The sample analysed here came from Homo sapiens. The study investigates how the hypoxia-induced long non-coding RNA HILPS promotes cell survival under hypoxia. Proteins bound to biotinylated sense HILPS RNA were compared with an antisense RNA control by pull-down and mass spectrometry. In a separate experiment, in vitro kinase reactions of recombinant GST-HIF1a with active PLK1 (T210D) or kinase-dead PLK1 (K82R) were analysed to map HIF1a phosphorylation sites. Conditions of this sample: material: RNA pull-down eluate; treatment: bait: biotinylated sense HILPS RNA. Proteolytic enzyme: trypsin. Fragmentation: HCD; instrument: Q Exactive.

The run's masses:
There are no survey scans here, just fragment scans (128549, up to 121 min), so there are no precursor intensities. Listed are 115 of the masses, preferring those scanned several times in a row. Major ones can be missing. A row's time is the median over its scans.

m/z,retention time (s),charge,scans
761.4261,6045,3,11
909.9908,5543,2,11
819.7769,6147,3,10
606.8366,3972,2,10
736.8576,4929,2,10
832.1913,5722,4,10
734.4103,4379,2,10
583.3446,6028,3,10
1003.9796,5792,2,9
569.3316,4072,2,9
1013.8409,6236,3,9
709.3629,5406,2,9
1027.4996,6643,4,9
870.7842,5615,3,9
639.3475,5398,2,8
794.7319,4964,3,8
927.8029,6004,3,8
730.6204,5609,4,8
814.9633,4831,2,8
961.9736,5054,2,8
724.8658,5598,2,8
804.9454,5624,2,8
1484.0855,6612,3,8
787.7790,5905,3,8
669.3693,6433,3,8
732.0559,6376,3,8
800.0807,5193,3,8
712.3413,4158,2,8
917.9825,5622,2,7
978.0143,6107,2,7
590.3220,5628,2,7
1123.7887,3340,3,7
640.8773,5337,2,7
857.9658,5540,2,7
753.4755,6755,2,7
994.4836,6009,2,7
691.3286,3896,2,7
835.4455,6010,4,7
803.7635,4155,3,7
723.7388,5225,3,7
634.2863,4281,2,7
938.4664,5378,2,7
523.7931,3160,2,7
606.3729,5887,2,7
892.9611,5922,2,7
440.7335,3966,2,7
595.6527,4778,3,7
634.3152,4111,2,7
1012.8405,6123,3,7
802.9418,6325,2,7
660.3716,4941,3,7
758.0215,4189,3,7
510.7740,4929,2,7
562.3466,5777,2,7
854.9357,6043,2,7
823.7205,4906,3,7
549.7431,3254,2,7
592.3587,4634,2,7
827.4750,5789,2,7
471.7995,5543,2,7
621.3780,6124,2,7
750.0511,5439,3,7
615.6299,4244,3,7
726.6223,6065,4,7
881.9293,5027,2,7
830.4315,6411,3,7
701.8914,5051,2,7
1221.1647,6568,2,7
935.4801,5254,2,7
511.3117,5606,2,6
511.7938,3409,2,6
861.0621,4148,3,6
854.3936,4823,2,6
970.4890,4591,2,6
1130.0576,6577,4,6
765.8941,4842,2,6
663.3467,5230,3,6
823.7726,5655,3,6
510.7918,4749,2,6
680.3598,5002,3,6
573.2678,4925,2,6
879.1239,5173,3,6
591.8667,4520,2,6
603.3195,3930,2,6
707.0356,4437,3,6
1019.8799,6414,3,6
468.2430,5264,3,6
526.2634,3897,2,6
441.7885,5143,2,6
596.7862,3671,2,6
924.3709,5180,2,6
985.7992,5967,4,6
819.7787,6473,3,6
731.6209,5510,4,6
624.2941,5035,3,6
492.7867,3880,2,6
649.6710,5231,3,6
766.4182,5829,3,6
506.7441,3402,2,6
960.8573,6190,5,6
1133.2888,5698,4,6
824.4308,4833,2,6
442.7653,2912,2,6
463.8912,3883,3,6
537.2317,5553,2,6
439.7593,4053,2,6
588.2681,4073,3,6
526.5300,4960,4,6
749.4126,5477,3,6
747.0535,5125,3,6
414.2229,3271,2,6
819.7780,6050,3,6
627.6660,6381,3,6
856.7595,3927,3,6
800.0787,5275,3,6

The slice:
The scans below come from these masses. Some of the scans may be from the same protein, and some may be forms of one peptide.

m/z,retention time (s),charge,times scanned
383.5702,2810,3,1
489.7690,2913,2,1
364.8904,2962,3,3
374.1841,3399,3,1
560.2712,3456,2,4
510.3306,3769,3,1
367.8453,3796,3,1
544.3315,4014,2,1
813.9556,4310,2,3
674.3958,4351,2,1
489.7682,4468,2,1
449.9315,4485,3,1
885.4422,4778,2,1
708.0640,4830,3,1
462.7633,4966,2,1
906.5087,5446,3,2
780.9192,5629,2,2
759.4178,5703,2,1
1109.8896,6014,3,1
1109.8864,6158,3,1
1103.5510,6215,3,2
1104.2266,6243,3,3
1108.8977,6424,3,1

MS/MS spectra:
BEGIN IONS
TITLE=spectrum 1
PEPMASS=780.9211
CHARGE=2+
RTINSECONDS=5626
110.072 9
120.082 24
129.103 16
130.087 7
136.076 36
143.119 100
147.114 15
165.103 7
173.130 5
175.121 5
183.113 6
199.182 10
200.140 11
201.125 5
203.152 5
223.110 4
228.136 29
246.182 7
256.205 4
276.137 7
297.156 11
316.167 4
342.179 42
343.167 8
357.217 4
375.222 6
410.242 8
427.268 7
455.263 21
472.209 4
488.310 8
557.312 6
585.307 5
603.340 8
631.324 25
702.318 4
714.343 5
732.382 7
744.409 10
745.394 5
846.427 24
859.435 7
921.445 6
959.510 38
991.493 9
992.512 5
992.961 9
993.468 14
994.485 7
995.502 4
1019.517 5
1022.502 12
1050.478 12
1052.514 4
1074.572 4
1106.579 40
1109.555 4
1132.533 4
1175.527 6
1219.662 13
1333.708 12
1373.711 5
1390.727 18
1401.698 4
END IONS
Labelled peaks:
m/z 143.119: a(1)
m/z 342.179: b(3)
m/z 1106.579: y(9)
m/z 959.510: y(8)
m/z 228.136: b(2)
m/z 846.427: y(7)
m/z 120.082: Imm-F
m/z 455.263: b(4)
m/z 1390.727: y(12)
m/z 129.103: y(1)-H2O
m/z 147.114: y(1)
m/z 1219.662: y(10)
m/z 1333.708: y(11)
m/z 200.140: a(2)
m/z 603.340: y(5)
m/z 488.310: y(4)
m/z 130.087: y(1)-NH3
m/z 427.268: a(4)
m/z 732.382: y(6)
m/z 246.182: y(2)
m/z 375.222: y(3)
m/z 585.307: b(5)-NH3
m/z 1373.711: y(12)-NH3
m/z 472.209: internal LNED
m/z 357.217: y(3)-H2O
Call: [Carbamidomethyl]-LGNLFLNEDLEVK
Probability correct: 80%
Lower-ranked matches: n/a
From: Serine/threonine-protein kinase PLK1 (PLK1, P53350), if the peptide is right

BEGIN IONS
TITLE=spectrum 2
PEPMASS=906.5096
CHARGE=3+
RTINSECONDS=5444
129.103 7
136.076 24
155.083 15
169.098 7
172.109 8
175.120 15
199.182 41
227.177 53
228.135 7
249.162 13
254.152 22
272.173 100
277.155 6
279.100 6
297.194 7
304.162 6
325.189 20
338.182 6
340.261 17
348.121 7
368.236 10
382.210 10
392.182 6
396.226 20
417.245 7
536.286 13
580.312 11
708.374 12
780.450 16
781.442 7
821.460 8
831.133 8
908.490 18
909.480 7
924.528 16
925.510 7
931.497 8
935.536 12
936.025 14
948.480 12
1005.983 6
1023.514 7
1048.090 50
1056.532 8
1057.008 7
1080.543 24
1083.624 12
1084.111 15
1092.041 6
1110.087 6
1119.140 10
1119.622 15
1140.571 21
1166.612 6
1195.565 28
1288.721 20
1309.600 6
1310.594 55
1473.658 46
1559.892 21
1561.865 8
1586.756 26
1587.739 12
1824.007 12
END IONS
Labelled peaks:
m/z 272.173: y(2)
m/z 1048.090: y(21)(2+)
m/z 254.152: internal GVP
m/z 1559.892: y(14)
m/z 325.189: b(4)
m/z 396.226: internal PGVAA
m/z 924.528: y(8)
m/z 780.450: y(14)(2+)
m/z 175.120: y(1)
m/z 935.536: y(18)(2+)
m/z 1083.624: y(22)(2+)
m/z 1119.140: y(23)(2+)
m/z 382.210: b(5)
m/z 297.194: a(4)
m/z 228.135: b(3)
Call: AGVPGVAAPGAPAAAPPAKEIPEVLVDPR
Probability correct: 90%
Lower-ranked matches: n/a
From: Serine/threonine-protein kinase PLK1 (PLK1, P53350)

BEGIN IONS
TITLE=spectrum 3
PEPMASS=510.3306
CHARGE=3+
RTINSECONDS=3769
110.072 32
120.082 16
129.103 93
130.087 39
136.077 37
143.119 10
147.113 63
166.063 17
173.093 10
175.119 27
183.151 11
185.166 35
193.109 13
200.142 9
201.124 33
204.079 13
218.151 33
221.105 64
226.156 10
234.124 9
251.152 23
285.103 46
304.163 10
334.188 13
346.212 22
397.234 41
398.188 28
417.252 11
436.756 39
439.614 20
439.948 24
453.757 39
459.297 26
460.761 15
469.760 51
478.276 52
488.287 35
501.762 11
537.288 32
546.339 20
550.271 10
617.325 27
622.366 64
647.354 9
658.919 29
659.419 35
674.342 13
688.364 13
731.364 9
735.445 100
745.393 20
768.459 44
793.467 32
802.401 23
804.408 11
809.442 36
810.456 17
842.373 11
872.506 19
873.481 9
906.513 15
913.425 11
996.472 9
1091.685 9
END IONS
Labelled peaks:
m/z 659.419: y(11)(2+) isotope
m/z 185.166: a(2)
m/z 537.288: y(4)
m/z 110.072: Imm-H
m/z 658.919: y(11)(2+)
m/z 175.119: y(1)
m/z 439.948: y(11)(3+) isotope
m/z 546.339: y(9)(2+)
m/z 439.614: y(11)(3+)
m/z 1091.685: y(9)
Call: IVPKSLLLKPHQR
Probability correct: 90%
Lower-ranked matches: n/a
From: Serine/threonine-protein kinase PLK1 (PLK1, P53350)
Probable second peptide in the scan: M[Oxidation]HLYLGAAK, 2+, precursor 510.27. Ions: y(1) 147.113, y(2) 218.151, b(2) 285.103, y(4) 346.212, b(3) 398.188, y(5) 459.297, y(7) 735.445, y(8) 872.506

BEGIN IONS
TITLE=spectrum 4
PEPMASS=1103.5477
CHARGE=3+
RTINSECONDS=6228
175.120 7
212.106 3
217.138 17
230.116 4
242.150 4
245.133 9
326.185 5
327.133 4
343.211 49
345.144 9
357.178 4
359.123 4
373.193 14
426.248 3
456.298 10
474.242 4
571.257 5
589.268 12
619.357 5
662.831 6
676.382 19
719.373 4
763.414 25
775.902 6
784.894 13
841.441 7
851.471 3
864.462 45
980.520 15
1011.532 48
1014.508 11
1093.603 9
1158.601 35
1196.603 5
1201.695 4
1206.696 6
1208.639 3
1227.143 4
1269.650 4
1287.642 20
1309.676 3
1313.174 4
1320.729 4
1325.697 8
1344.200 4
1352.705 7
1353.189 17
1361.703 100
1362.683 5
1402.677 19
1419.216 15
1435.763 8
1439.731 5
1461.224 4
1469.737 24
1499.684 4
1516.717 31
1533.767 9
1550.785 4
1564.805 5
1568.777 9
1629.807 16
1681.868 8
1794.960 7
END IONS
Labelled peaks: no assignments
Call: no confident match

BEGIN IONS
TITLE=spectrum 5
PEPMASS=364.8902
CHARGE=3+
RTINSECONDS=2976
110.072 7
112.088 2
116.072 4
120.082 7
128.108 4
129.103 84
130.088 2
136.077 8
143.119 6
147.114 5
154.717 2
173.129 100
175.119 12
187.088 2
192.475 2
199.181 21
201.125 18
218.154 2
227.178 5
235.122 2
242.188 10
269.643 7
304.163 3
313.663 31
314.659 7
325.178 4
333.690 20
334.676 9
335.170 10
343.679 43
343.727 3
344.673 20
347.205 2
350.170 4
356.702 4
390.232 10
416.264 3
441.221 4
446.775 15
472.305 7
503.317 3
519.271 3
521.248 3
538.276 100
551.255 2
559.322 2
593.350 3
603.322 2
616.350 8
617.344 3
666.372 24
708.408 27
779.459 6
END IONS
Labelled peaks:
m/z 538.276: y(4)
m/z 173.129: a(2)
m/z 666.372: y(5)
m/z 199.181: internal LL-CO
m/z 333.690: y(5)(2+)
m/z 201.125: b(2)
m/z 446.775: y(7)(2+)
m/z 175.119: y(1)
m/z 390.232: y(6)(2+)
m/z 242.188: internal LK
m/z 110.072: Imm-H
m/z 269.643: y(4)(2+)
m/z 779.459: y(6)
m/z 227.178: internal LL
m/z 441.221: y(3)
m/z 325.178: y(5)-NH3(2+)
m/z 304.163: y(2)
m/z 503.317: y(8)(2+)
m/z 521.248: y(4)-NH3
m/z 112.088: Imm-R-NH3
m/z 235.122: internal PH
Call: SLLLKPHQ[Deamidated]R
Probability correct: 99%
Lower-ranked matches: n/a
From: Serine/threonine-protein kinase PLK1 (PLK1, P53350)

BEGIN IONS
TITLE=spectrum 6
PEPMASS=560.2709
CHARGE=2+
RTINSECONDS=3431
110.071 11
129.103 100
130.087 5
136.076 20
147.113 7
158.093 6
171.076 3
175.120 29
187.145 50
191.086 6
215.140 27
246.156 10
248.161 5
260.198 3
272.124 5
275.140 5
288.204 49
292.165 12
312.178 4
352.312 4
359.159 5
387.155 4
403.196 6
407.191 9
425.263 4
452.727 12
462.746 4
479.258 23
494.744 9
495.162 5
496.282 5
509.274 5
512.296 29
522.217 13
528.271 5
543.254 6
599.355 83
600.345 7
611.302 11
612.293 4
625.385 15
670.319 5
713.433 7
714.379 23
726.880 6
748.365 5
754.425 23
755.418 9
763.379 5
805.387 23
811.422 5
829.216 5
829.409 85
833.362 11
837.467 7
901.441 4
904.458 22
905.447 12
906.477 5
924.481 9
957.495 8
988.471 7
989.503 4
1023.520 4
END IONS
Labelled peaks:
m/z 512.296: y(4)
m/z 175.120: y(1)
m/z 754.425: y(6)
m/z 625.385: y(5)
m/z 110.071: Imm-H
m/z 494.744: y(8)(2+)
m/z 988.471: y(8)
m/z 191.086: a(2)
m/z 158.093: y(1)-NH3
m/z 528.271: prec-CH4SO(2+)
m/z 495.162: b(4)
m/z 901.441: y(7)
m/z 312.178: y(2)
m/z 425.263: y(3)
Call: MSM[Oxidation]EISIHR
Probability correct: 95%
Lower-ranked matches: n/a
From: Serine/threonine-protein kinase PLK1 (PLK1, P53350)

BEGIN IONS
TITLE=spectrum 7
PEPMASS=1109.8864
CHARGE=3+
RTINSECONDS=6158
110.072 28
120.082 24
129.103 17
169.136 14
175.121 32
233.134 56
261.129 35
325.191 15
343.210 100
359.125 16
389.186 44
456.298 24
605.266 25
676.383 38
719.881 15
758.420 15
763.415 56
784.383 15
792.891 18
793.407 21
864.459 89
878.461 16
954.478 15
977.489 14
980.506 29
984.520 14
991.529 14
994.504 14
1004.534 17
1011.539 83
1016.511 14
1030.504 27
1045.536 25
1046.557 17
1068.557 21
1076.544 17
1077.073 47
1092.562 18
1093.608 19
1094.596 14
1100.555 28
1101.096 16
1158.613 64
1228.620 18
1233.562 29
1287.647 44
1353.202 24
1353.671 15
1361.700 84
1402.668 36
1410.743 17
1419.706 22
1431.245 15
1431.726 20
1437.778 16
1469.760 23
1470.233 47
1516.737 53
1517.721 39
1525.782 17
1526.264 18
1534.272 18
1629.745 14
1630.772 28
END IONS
Labelled peaks:
m/z 343.210: y(3)
m/z 864.459: y(8)
m/z 1011.539: y(9)
m/z 1158.613: y(10)
m/z 763.415: y(7)
m/z 233.134: a(2)
m/z 1470.233: y(26)(2+)
m/z 1287.647: y(11)
m/z 389.186: b(3)
m/z 1517.721: y(13)
m/z 676.383: y(6)
m/z 1402.668: y(12)
m/z 261.129: b(2)
m/z 175.121: y(1)
m/z 1630.772: y(14)
m/z 1030.504: b(9)
m/z 605.266: b(5)
m/z 1353.202: y(24)-H2O(2+)
m/z 120.082: Imm-F
m/z 456.298: y(4)
m/z 1419.706: y(25)(2+)
m/z 792.891: b(14)(2+)
m/z 1534.272: y(27)(2+)
m/z 1228.620: b(11)
m/z 1525.782: y(27)-NH3(2+)
m/z 1076.544: b(19)-H2O(2+)
m/z 784.383: b(14)-NH3(2+)
m/z 954.478: b(17)-H2O(2+)
m/z 325.191: b(3)-CH4SO
m/z 1353.671: y(24)-NH3(2+)
m/z 994.504: y(9)-NH3
Call: M[Oxidation]LQTDPTARPTINELLN[Deamidated]DEFFTSGYIPAR
Probability correct: 90%
Lower-ranked matches: M[Oxidation]LQTDPTARPTINELLNDEFFTSGYIPAR as its M+1 isotope - 5%
From: Serine/threonine-protein kinase PLK1 (PLK1, P53350)

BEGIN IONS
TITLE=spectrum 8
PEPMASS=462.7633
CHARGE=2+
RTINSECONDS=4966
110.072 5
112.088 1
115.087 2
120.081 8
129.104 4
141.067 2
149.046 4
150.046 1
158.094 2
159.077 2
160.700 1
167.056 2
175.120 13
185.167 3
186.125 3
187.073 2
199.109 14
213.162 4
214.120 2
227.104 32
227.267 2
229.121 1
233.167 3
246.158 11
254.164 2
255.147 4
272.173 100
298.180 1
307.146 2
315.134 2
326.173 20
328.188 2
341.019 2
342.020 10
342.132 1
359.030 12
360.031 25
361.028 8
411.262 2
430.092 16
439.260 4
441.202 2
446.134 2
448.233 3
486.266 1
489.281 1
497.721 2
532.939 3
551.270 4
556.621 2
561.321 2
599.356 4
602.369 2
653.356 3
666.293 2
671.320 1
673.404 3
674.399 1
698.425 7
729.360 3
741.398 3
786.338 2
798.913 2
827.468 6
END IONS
Labelled peaks:
m/z 272.173: y(2)
m/z 227.104: b(2)
m/z 326.173: b(3)
m/z 199.109: a(2)
m/z 175.120: y(1)
m/z 698.425: y(6)
m/z 827.468: y(7)
m/z 439.260: b(4)
m/z 599.356: y(5)
m/z 255.147: y(2)-NH3
m/z 213.162: internal VL
m/z 653.356: b(6)
m/z 185.167: internal VL-CO
m/z 254.164: y(2)-H2O
m/z 158.094: y(1)-NH3
m/z 328.188: internal LVD
m/z 411.262: a(4)
m/z 229.121: internal EV
m/z 112.088: Imm-R-NH3
m/z 298.180: a(3)
m/z 486.266: y(4)
Call: PEVLVDPR
Probability correct: 99%
Lower-ranked matches: n/a
From: Serine/threonine-protein kinase PLK1 (PLK1, P53350)

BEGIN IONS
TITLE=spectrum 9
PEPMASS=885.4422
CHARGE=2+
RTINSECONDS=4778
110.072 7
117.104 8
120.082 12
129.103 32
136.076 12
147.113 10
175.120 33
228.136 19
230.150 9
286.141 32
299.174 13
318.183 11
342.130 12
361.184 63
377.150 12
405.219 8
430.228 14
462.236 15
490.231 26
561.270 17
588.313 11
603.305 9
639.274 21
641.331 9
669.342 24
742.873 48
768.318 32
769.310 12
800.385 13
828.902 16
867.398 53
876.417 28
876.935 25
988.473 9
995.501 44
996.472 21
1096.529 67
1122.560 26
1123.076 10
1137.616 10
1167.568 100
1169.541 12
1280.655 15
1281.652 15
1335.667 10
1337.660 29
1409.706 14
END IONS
Labelled peaks:
m/z 1167.568: y(10)
m/z 1096.529: y(9)
m/z 361.184: y(3)
m/z 867.398: y(7)
m/z 742.873: y(13)(2+)
m/z 175.120: y(1)
m/z 768.318: y(6)
m/z 286.141: b(3)
m/z 1337.660: y(12)
m/z 490.231: b(5)
m/z 876.935: prec-NH3(2+)
m/z 669.342: y(12)(2+)
m/z 639.274: y(5)
m/z 828.902: y(15)(2+)
m/z 1281.652: y(11) isotope
m/z 462.236: a(5)
m/z 1280.655: y(11)
m/z 1409.706: b(13)
m/z 800.385: y(14)(2+)
m/z 377.150: internal GDFG
m/z 136.076: Imm-Y
m/z 120.082: Imm-F
m/z 318.183: internal FGL
m/z 230.150: internal TK
Call: IGDFGLATKVEYDGER
Probability correct: 99%
Lower-ranked matches: n/a
From: Serine/threonine-protein kinase PLK1 (PLK1, P53350)

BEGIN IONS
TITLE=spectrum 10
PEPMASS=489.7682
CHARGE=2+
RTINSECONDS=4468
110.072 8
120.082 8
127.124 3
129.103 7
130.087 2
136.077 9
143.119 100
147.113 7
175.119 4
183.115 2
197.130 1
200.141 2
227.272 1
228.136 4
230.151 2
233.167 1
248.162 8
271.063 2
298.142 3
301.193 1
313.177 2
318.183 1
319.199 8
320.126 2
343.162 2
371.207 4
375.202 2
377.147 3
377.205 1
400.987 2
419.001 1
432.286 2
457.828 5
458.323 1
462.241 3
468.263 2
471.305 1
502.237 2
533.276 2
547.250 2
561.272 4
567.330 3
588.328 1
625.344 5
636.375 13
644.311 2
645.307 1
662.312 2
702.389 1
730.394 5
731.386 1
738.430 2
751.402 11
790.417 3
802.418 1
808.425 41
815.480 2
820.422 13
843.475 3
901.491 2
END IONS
Labelled peaks:
m/z 143.119: a(1)
m/z 808.425: y(8)
m/z 636.375: y(6)
m/z 751.402: y(7)
m/z 248.162: y(2)
m/z 319.199: y(3)
m/z 120.082: Imm-F
m/z 147.113: y(1)
m/z 129.103: y(1)-H2O
m/z 228.136: b(2)
m/z 790.417: y(8)-H2O
m/z 377.147: internal GDFG
m/z 200.141: a(2)
m/z 130.087: y(1)-NH3
m/z 343.162: b(3)
m/z 320.126: internal GDF
m/z 432.286: y(4)
m/z 547.250: b(5)
m/z 230.151: y(2)-H2O
m/z 301.193: y(3)-H2O
m/z 318.183: internal FGL
Call: [Carbamidomethyl]-IGDFGLATK
Probability correct: 85%
Lower-ranked matches: n/a
From: Serine/threonine-protein kinase PLK1 (PLK1, P53350)

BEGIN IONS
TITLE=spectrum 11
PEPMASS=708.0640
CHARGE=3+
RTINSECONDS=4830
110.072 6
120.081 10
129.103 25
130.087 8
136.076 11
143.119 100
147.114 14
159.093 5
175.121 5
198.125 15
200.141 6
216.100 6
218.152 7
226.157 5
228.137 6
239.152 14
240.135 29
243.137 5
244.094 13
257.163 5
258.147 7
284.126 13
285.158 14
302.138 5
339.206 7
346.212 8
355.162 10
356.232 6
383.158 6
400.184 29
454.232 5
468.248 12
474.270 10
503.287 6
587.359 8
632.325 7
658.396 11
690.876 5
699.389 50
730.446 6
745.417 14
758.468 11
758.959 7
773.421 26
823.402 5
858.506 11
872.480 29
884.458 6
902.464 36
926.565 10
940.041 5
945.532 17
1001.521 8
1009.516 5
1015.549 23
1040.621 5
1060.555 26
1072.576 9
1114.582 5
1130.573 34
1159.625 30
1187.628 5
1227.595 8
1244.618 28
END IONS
Labelled peaks:
m/z 129.103: y(1)-H2O
m/z 147.114: y(1)
m/z 244.094: b(2)
m/z 758.468: y(14)(2+)
m/z 858.506: y(16)(2+)
m/z 136.076: Imm-Y
m/z 926.565: y(9)
m/z 130.087: y(1)-NH3
m/z 258.147: y(2)-NH3
m/z 216.100: a(2)
m/z 110.072: Imm-H
m/z 730.446: y(7)
m/z 257.163: y(2)-H2O
m/z 940.041: y(17)(2+)
m/z 1040.621: y(10)
Call: NEYSIPKHINPVAASLIQK
Probability correct: 90%
Lower-ranked matches: n/a
From: Serine/threonine-protein kinase PLK1 (PLK1, P53350)

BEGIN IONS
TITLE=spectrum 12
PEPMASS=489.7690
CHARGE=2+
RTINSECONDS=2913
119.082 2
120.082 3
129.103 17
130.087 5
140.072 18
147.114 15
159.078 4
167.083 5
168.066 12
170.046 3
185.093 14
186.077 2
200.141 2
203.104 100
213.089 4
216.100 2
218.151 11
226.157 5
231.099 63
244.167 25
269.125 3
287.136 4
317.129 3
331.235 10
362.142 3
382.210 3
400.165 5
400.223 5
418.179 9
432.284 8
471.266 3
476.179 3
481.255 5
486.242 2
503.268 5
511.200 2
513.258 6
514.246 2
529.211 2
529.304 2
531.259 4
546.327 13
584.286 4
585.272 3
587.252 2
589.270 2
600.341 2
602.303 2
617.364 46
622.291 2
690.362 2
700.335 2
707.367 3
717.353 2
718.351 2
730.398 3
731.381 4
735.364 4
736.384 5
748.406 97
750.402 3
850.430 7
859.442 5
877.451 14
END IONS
Labelled peaks:
m/z 244.167: y(2)
m/z 129.103: y(1)-H2O
m/z 147.114: y(1)
m/z 850.430: y(7)
m/z 226.157: y(2)-H2O
m/z 481.255: prec-NH3(2+)
m/z 130.087: y(1)-NH3
m/z 736.384: y(6)
m/z 735.364: b(6)
m/z 718.351: b(6)-NH3
m/z 717.353: b(6)-H2O
m/z 622.291: b(5)
Call: KNEYSIPK
Probability correct: 90%
Lower-ranked matches: n/a
From: Serine/threonine-protein kinase PLK1 (PLK1, P53350)

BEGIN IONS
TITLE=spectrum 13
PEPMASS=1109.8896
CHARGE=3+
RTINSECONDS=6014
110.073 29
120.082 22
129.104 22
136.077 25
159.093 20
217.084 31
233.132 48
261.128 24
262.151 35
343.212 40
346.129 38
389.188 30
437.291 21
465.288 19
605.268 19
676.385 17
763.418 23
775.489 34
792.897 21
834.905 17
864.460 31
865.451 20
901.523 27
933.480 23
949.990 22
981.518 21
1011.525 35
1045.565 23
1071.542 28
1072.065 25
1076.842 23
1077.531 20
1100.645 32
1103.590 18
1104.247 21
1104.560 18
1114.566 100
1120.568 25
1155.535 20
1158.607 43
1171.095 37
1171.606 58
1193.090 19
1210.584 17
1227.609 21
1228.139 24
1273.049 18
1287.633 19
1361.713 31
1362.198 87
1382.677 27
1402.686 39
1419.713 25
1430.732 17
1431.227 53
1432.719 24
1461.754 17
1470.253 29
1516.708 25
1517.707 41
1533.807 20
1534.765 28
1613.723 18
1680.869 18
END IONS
The same precursor as scan 7, but 2 min earlier. The peaks in common include scan 7's y(8), y(9), y(10), y(11), y(12), y(13), y(25)(2+) and y(26)(2+).
Labelled peaks:
m/z 1362.198: y(24)(2+)
m/z 233.132: a(2)
m/z 1158.607: y(10)
m/z 1517.707: y(13)
m/z 343.212: y(3)
m/z 1402.686: y(12)
m/z 1011.525: y(9)
m/z 864.460: y(8)
m/z 389.188: b(3)
m/z 1470.253: y(26)(2+)
m/z 136.077: Imm-Y
m/z 1419.713: y(25)(2+)
m/z 261.128: b(2)
m/z 763.418: y(7)
m/z 120.082: Imm-F
m/z 1227.609: y(21)(2+)
m/z 792.897: b(14)(2+)
m/z 605.268: b(5)
m/z 1287.633: y(11)
m/z 1680.869: b(15)-NH3
m/z 676.385: y(6)
m/z 1210.584: b(11)-H2O
Call: M[Oxidation]LQTDPTARPTINELLN[Deamidated]DEFFTSGYIPAR
Probability correct: 98%
Lower-ranked matches: n/a
From: Serine/threonine-protein kinase PLK1 (PLK1, P53350)

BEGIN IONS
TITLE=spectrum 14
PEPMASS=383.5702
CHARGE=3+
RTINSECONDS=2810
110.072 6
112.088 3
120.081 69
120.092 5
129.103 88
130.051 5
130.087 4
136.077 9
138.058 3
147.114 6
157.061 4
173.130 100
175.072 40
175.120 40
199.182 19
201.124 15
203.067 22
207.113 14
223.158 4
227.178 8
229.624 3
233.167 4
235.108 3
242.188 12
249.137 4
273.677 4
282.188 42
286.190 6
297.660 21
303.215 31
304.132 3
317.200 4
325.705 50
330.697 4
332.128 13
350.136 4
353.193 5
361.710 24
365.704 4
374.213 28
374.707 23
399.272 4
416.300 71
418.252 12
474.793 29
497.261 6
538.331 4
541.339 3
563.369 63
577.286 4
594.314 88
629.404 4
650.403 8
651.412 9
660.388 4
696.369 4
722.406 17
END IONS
Compared with scan 5, this peptide measures about 56.04 Da heavier. Shared peaks include that scan's b(2) and y(1). Shifted by that mass, divided by the ion's charge: scan 5's y(3) to 497.261, y(4) to 594.314, y(4)(2+) to 297.660, y(5) to 722.406, y(5)(2+) to 361.710.
Labelled peaks:
m/z 173.130: a(2)
m/z 594.314: y(4)
m/z 175.120: y(1)
m/z 474.793: y(7)(2+)
m/z 361.710: y(5)(2+)
m/z 297.660: y(4)(2+)
m/z 722.406: y(5)
m/z 201.124: b(2)
m/z 418.252: y(6)(2+)
m/z 497.261: y(3)
m/z 110.072: Imm-H
m/z 353.193: y(5)-NH3(2+)
m/z 577.286: y(4)-NH3
m/z 249.137: y(3)(2+)
m/z 112.088: Imm-R-NH3
Call: SLLLKPH[Carbamidomethyl]QR
Probability correct: 75%
Lower-ranked matches: n/a
From: Serine/threonine-protein kinase PLK1 (PLK1, P53350), if the peptide is right

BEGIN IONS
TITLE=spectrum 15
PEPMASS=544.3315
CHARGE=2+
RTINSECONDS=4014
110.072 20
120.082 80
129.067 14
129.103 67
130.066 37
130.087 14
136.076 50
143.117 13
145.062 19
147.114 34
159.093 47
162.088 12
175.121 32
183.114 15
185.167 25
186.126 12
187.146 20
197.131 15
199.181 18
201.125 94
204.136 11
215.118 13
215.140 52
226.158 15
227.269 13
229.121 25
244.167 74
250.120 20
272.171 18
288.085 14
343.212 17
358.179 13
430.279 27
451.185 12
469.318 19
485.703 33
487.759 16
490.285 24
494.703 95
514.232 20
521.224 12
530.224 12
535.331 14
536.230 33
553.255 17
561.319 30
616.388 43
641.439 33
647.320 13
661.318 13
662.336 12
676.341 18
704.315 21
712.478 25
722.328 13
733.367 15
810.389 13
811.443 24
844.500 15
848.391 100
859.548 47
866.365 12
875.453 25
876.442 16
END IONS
Labelled peaks:
m/z 201.125: a(2)
m/z 120.082: Imm-F
m/z 244.167: y(2)
m/z 129.103: y(1)-H2O
m/z 859.548: y(8)
m/z 147.114: y(1)
m/z 641.439: y(6)
m/z 430.279: y(8)(2+)
m/z 712.478: y(7)
m/z 229.121: b(2)
m/z 844.500: b(8)
m/z 226.158: y(2)-H2O
m/z 535.331: prec-H2O(2+)
m/z 130.087: y(1)-NH3
m/z 358.179: b(3)-H2O
Call: EVFAGKIVPK
Probability correct: 75%
Lower-ranked matches: n/a
From: Serine/threonine-protein kinase PLK1 (PLK1, P53350), if the peptide is right

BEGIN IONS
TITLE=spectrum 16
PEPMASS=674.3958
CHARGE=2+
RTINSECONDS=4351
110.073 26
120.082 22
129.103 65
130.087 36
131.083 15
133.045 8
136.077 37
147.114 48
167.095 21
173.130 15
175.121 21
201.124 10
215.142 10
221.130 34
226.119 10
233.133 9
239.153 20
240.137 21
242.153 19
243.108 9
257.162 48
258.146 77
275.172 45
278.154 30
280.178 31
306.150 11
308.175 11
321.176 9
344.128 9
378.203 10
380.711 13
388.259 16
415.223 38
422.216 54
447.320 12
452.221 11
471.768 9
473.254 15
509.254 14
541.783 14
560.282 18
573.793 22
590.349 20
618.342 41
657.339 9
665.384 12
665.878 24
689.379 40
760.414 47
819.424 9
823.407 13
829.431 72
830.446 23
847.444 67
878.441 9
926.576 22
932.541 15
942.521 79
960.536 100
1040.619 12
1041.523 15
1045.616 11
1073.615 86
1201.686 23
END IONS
Labelled peaks:
m/z 960.536: b(9)
m/z 1073.615: b(10)
m/z 942.521: b(9)-H2O
m/z 258.146: y(2)-NH3
m/z 829.431: b(8)-H2O
m/z 847.444: b(8)
m/z 129.103: y(1)-H2O
m/z 422.216: b(3)
m/z 257.162: y(2)-H2O
m/z 147.114: y(1)
m/z 760.414: b(7)
m/z 275.172: y(2)
m/z 618.342: b(5)
m/z 689.379: b(6)
m/z 415.223: b(8)-H2O(2+)
m/z 130.087: y(1)-NH3
m/z 280.178: a(2)
m/z 110.073: Imm-H
m/z 665.878: prec-NH3(2+)
m/z 1201.686: b(11)
m/z 926.576: y(9)
m/z 167.095: a(1)
m/z 590.349: a(5)
m/z 242.153: internal IQ
m/z 388.259: y(3)
m/z 173.130: internal SL-CO
m/z 932.541: a(9)
m/z 380.711: b(7)(2+)
m/z 1040.619: y(10)
m/z 665.384: prec-H2O(2+)
m/z 308.175: b(2)
m/z 201.124: internal SL
m/z 471.768: b(9)-H2O(2+)
Call: H[Carbamidomethyl]INPVAASLIQK
Probability correct: 40%
Lower-ranked matches: [Carbamidomethyl]-HINPVAASLIQK - 30%
From: Serine/threonine-protein kinase PLK1 (PLK1, P53350), if the peptide is right

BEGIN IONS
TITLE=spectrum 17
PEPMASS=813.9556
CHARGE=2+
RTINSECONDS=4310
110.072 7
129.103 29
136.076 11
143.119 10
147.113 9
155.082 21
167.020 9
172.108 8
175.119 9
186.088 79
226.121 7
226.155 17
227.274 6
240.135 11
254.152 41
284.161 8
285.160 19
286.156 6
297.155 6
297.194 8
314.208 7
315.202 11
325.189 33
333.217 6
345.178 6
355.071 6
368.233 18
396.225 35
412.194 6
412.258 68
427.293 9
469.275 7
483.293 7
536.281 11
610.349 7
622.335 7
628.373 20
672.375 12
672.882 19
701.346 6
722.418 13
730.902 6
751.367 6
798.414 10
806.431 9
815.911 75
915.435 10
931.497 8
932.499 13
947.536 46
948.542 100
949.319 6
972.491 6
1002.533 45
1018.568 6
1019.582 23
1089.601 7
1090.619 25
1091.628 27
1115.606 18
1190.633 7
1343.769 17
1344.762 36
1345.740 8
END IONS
Labelled peaks:
m/z 186.088: b(2)
m/z 412.258: y(4)
m/z 947.536: y(11)
m/z 1002.533: b(12)
m/z 254.152: internal GVP
m/z 396.225: internal PGVAA
m/z 325.189: internal PGVA
m/z 129.103: y(1)-H2O
m/z 285.160: b(3)
m/z 722.418: y(8)
m/z 240.135: internal AAP
m/z 315.202: y(3)
m/z 147.113: y(1)
m/z 297.194: y(3)-H2O
m/z 226.121: internal APG
m/z 483.293: y(5)
m/z 1089.601: y(13)
m/z 297.155: internal AAPG
m/z 1018.568: y(12)
Call: [Carbamidomethyl]-AGVPGVAAPGAPAAAPPAK
Probability correct: 70%
Lower-ranked matches: n/a
From: Serine/threonine-protein kinase PLK1 (PLK1, P53350), if the peptide is right

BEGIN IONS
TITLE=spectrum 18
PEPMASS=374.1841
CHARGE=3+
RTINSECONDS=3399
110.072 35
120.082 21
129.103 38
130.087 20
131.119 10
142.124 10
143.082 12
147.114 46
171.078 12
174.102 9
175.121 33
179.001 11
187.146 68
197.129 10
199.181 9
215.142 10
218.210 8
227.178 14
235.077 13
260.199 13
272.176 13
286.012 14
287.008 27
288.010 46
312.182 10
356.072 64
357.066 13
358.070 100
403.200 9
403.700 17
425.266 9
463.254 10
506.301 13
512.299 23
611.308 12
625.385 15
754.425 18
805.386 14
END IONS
Labelled peaks:
m/z 110.072: Imm-H
m/z 175.121: y(1)
m/z 512.299: y(4)
m/z 754.425: y(6)
m/z 625.385: y(5)
m/z 235.077: b(2)
m/z 171.078: b(2)-CH4SO
m/z 312.182: y(2)
m/z 425.266: y(3)
Call: M[Oxidation]SMEISIHR as its M+1 isotope
Probability correct: 85%
Lower-ranked matches: MSM[Oxidation]EISIHR as its M+1 isotope - 10%
From: Serine/threonine-protein kinase PLK1 (PLK1, P53350)

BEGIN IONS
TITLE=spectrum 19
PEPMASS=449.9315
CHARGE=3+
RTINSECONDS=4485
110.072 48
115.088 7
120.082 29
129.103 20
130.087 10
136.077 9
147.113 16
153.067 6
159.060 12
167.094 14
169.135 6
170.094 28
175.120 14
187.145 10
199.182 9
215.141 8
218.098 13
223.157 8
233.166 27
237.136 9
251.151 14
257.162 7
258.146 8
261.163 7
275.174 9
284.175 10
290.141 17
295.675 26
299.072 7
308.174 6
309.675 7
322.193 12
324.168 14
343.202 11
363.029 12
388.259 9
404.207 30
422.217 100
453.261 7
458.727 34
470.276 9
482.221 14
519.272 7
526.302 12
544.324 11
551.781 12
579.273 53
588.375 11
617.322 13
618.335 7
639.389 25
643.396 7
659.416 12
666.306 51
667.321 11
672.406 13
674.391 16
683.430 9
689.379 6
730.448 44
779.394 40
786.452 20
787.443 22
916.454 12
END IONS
Labelled peaks:
m/z 422.217: b(3)
m/z 110.072: Imm-H
m/z 730.448: y(7)
m/z 404.207: b(3)-H2O
m/z 129.103: y(1)-H2O
m/z 147.113: y(1)
m/z 167.094: a(1)
m/z 659.416: y(6)
m/z 588.375: y(5)
m/z 343.202: internal AASL
m/z 130.087: y(1)-NH3
m/z 275.174: y(2)
m/z 388.259: y(3)
m/z 258.146: y(2)-NH3
m/z 257.162: y(2)-H2O
m/z 519.272: b(4)
m/z 309.675: b(5)(2+)
m/z 618.335: b(5)
m/z 308.174: b(2)
m/z 689.379: b(6)
Call: H[Carbamidomethyl]INPVAASLIQK
Probability correct: 40%
Lower-ranked matches: [Carbamidomethyl]-HINPVAASLIQK - 30%
From: Serine/threonine-protein kinase PLK1 (PLK1, P53350), if the peptide is right

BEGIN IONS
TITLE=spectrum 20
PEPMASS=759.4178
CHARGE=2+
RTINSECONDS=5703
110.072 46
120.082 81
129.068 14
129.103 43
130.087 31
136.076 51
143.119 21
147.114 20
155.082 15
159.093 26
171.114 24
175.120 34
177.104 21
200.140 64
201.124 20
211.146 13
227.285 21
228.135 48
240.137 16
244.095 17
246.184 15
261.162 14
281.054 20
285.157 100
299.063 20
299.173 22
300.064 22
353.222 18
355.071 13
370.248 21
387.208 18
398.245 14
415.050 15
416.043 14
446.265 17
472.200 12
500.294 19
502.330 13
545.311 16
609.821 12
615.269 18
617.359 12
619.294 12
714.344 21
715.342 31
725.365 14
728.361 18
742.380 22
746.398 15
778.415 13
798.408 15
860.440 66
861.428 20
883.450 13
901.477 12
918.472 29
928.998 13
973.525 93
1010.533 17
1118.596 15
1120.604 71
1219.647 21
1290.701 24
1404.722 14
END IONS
Labelled peaks:
m/z 285.157: b(3)
m/z 973.525: y(8)
m/z 120.082: Imm-F
m/z 1120.604: y(9)
m/z 860.440: y(7)
m/z 129.103: y(1)-H2O
m/z 130.087: y(1)-NH3
m/z 171.114: b(2)
m/z 143.119: a(2)
m/z 370.248: a(4)
m/z 147.114: y(1)
m/z 545.311: b(5)
m/z 746.398: y(6)
m/z 246.184: y(2)
m/z 398.245: b(4)
m/z 1404.722: y(12)
m/z 883.450: b(8)-H2O
m/z 502.330: y(4)
m/z 617.359: y(5)
m/z 901.477: b(8)
Call: LGNLFLNEDLE[Methyl]VK
Probability correct: 85%
Lower-ranked matches: n/a
From: Serine/threonine-protein kinase PLK1 (PLK1, P53350)

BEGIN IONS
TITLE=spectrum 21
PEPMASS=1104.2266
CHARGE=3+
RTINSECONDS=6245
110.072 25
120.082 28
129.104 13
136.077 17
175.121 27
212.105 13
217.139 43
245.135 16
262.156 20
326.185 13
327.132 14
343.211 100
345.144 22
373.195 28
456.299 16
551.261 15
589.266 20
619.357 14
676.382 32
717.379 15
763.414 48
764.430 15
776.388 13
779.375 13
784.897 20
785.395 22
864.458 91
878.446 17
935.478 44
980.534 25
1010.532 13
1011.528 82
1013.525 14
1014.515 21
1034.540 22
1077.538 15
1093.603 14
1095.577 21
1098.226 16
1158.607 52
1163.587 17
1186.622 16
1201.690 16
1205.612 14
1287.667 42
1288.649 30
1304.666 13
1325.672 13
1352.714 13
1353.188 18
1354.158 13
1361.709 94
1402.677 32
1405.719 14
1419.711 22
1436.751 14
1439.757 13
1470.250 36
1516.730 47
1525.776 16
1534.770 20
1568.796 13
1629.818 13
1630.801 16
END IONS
Against scan 7, the neutral mass is about 16.98 Da lighter. Shared peaks include that scan's y(4), y(6), y(7), y(8), y(9), y(10), y(11) and y(12).
Labelled peaks:
m/z 343.211: y(3)
m/z 1361.709: y(24)(2+)
m/z 864.458: y(8)
m/z 1011.528: y(9)
m/z 1158.607: y(10)
m/z 763.414: y(7)
m/z 1516.730: y(13)
m/z 217.139: a(2)
m/z 1287.667: y(11)
m/z 1402.677: y(12)
m/z 676.382: y(6)
m/z 120.082: Imm-F
m/z 373.195: b(3)
m/z 175.121: y(1)
m/z 785.395: b(14)(2+) isotope
m/z 345.144: internal QTD
m/z 1014.515: b(9)
m/z 589.266: b(5)
m/z 784.897: b(14)(2+)
m/z 1353.188: y(24)-NH3(2+)
m/z 136.077: Imm-Y
m/z 245.135: b(2)
m/z 456.299: y(4)
m/z 1098.226: prec-H2O(3+)
m/z 619.357: y(5)
m/z 327.132: internal QTD-H2O
m/z 1568.796: b(14)
m/z 326.185: y(3)-NH3
m/z 776.388: b(14)-NH3(2+)
m/z 1304.666: y(23)-NH3(2+)
m/z 1325.672: b(12)
m/z 1629.818: y(14)
m/z 1352.714: y(24)-H2O(2+)
m/z 1439.757: b(13)
Call: MLQTDPTARPTINELLNDEFFTSGYIPAR
Probability correct: 99%
Lower-ranked matches: n/a
From: Serine/threonine-protein kinase PLK1 (PLK1, P53350)

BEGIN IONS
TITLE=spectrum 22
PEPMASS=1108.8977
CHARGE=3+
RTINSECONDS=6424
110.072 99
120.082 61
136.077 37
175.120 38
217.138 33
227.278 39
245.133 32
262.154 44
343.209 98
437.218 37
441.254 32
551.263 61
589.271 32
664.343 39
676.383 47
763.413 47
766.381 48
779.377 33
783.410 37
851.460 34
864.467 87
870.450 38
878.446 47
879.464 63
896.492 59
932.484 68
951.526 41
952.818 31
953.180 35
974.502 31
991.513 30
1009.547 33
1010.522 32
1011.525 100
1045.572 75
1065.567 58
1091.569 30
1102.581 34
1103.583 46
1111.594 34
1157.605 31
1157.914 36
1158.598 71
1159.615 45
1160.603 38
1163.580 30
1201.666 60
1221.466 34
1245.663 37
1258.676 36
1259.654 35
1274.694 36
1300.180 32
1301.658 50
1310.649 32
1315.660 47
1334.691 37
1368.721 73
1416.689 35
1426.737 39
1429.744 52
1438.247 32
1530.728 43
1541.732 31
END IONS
Labelled peaks:
m/z 1011.525: y(9)
m/z 343.209: y(3)
m/z 864.467: y(8)
m/z 1368.721: y(24)(2+)
m/z 1158.598: y(10)
m/z 120.082: Imm-F
m/z 1301.658: y(11)
m/z 676.383: y(6)
m/z 763.413: y(7)
m/z 1530.728: y(13)
m/z 870.450: y(15)-NH3(2+)
m/z 175.120: y(1)
m/z 136.077: Imm-Y
m/z 1416.689: y(12)
m/z 217.138: a(2)
m/z 589.271: b(5)
m/z 245.133: b(2)
Call: MLQTDPTARPTINELLNDE[Methyl]FFTSGYIPAR
Probability correct: 40%
Lower-ranked matches: n/a
From: Serine/threonine-protein kinase PLK1 (PLK1, P53350), if the peptide is right

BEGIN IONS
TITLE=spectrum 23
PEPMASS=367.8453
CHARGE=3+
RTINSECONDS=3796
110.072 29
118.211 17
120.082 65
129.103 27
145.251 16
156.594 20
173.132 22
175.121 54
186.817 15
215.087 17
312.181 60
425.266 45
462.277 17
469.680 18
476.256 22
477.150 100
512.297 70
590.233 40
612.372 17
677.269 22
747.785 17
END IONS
Labelled peaks:
m/z 477.150: b(4)
m/z 512.297: y(4)
m/z 312.181: y(2)
m/z 175.121: y(1)
m/z 425.266: y(3)
m/z 590.233: b(5)
m/z 110.072: Imm-H
m/z 677.269: b(6)
m/z 156.594: y(2)(2+)
Call: M[Oxidation]S[Dehydrated]MEISIHR
Probability correct: 35%
Lower-ranked matches: M[Oxidation]SME[Dehydrated]ISIHR - 35%; MS[Dehydrated]M[Oxidation]EISIHR - 15%
From: Serine/threonine-protein kinase PLK1 (PLK1, P53350)

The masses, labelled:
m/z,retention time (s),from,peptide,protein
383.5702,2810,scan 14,SLLLKPH[Carbamidomethyl]QR (uncertain),"PLK1, if the peptide is right"
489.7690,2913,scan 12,KNEYSIPK,PLK1
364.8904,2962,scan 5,SLLLKPHQ[Deamidated]R,PLK1
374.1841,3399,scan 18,M[Oxidation]SMEISIHR as its M+1 isotope (site uncertain),PLK1
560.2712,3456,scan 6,MSM[Oxidation]EISIHR,PLK1
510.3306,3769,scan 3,IVPKSLLLKPHQR,PLK1
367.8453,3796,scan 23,M[Oxidation]S[Dehydrated]MEISIHR (site uncertain),PLK1
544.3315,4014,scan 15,EVFAGKIVPK (uncertain),"PLK1, if the peptide is right"
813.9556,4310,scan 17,[Carbamidomethyl]-AGVPGVAAPGAPAAAPPAK (uncertain),"PLK1, if the peptide is right"
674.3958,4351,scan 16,H[Carbamidomethyl]INPVAASLIQK (only a guess),"PLK1, if the peptide is right"
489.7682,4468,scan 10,[Carbamidomethyl]-IGDFGLATK,PLK1
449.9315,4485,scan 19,H[Carbamidomethyl]INPVAASLIQK (only a guess),"PLK1, if the peptide is right"
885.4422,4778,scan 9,IGDFGLATKVEYDGER,PLK1
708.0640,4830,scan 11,NEYSIPKHINPVAASLIQK,PLK1
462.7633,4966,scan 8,PEVLVDPR,PLK1
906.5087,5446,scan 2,AGVPGVAAPGAPAAAPPAKEIPEVLVDPR,PLK1
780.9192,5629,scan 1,[Carbamidomethyl]-LGNLFLNEDLEVK (uncertain),"PLK1, if the peptide is right"
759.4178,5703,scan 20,LGNLFLNEDLE[Methyl]VK,PLK1
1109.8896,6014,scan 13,M[Oxidation]LQTDPTARPTINELLN[Deamidated]DEFFTSGYIPAR,PLK1
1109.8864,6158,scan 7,M[Oxidation]LQTDPTARPTINELLN[Deamidated]DEFFTSGYIPAR,PLK1
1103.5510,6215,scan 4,unassigned,-
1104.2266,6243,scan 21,MLQTDPTARPTINELLNDEFFTSGYIPAR,PLK1
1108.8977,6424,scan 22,MLQTDPTARPTINELLNDE[Methyl]FFTSGYIPAR (only a guess),"PLK1, if the peptide is right"

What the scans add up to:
- Scans 2, 3, 5, 6, 7, 8, 9, 10, 11, 12, 13, 18, 20, 21 and 23: 11 peptides of Serine/threonine-protein kinase PLK1 (PLK1, P53350). These scans cover residues 20-48, 83-95, 98-106, 179-207 and 265-313 of its 603 residues. Scans 1, 14, 15, 16, 17, 19 and 22 may belong here too.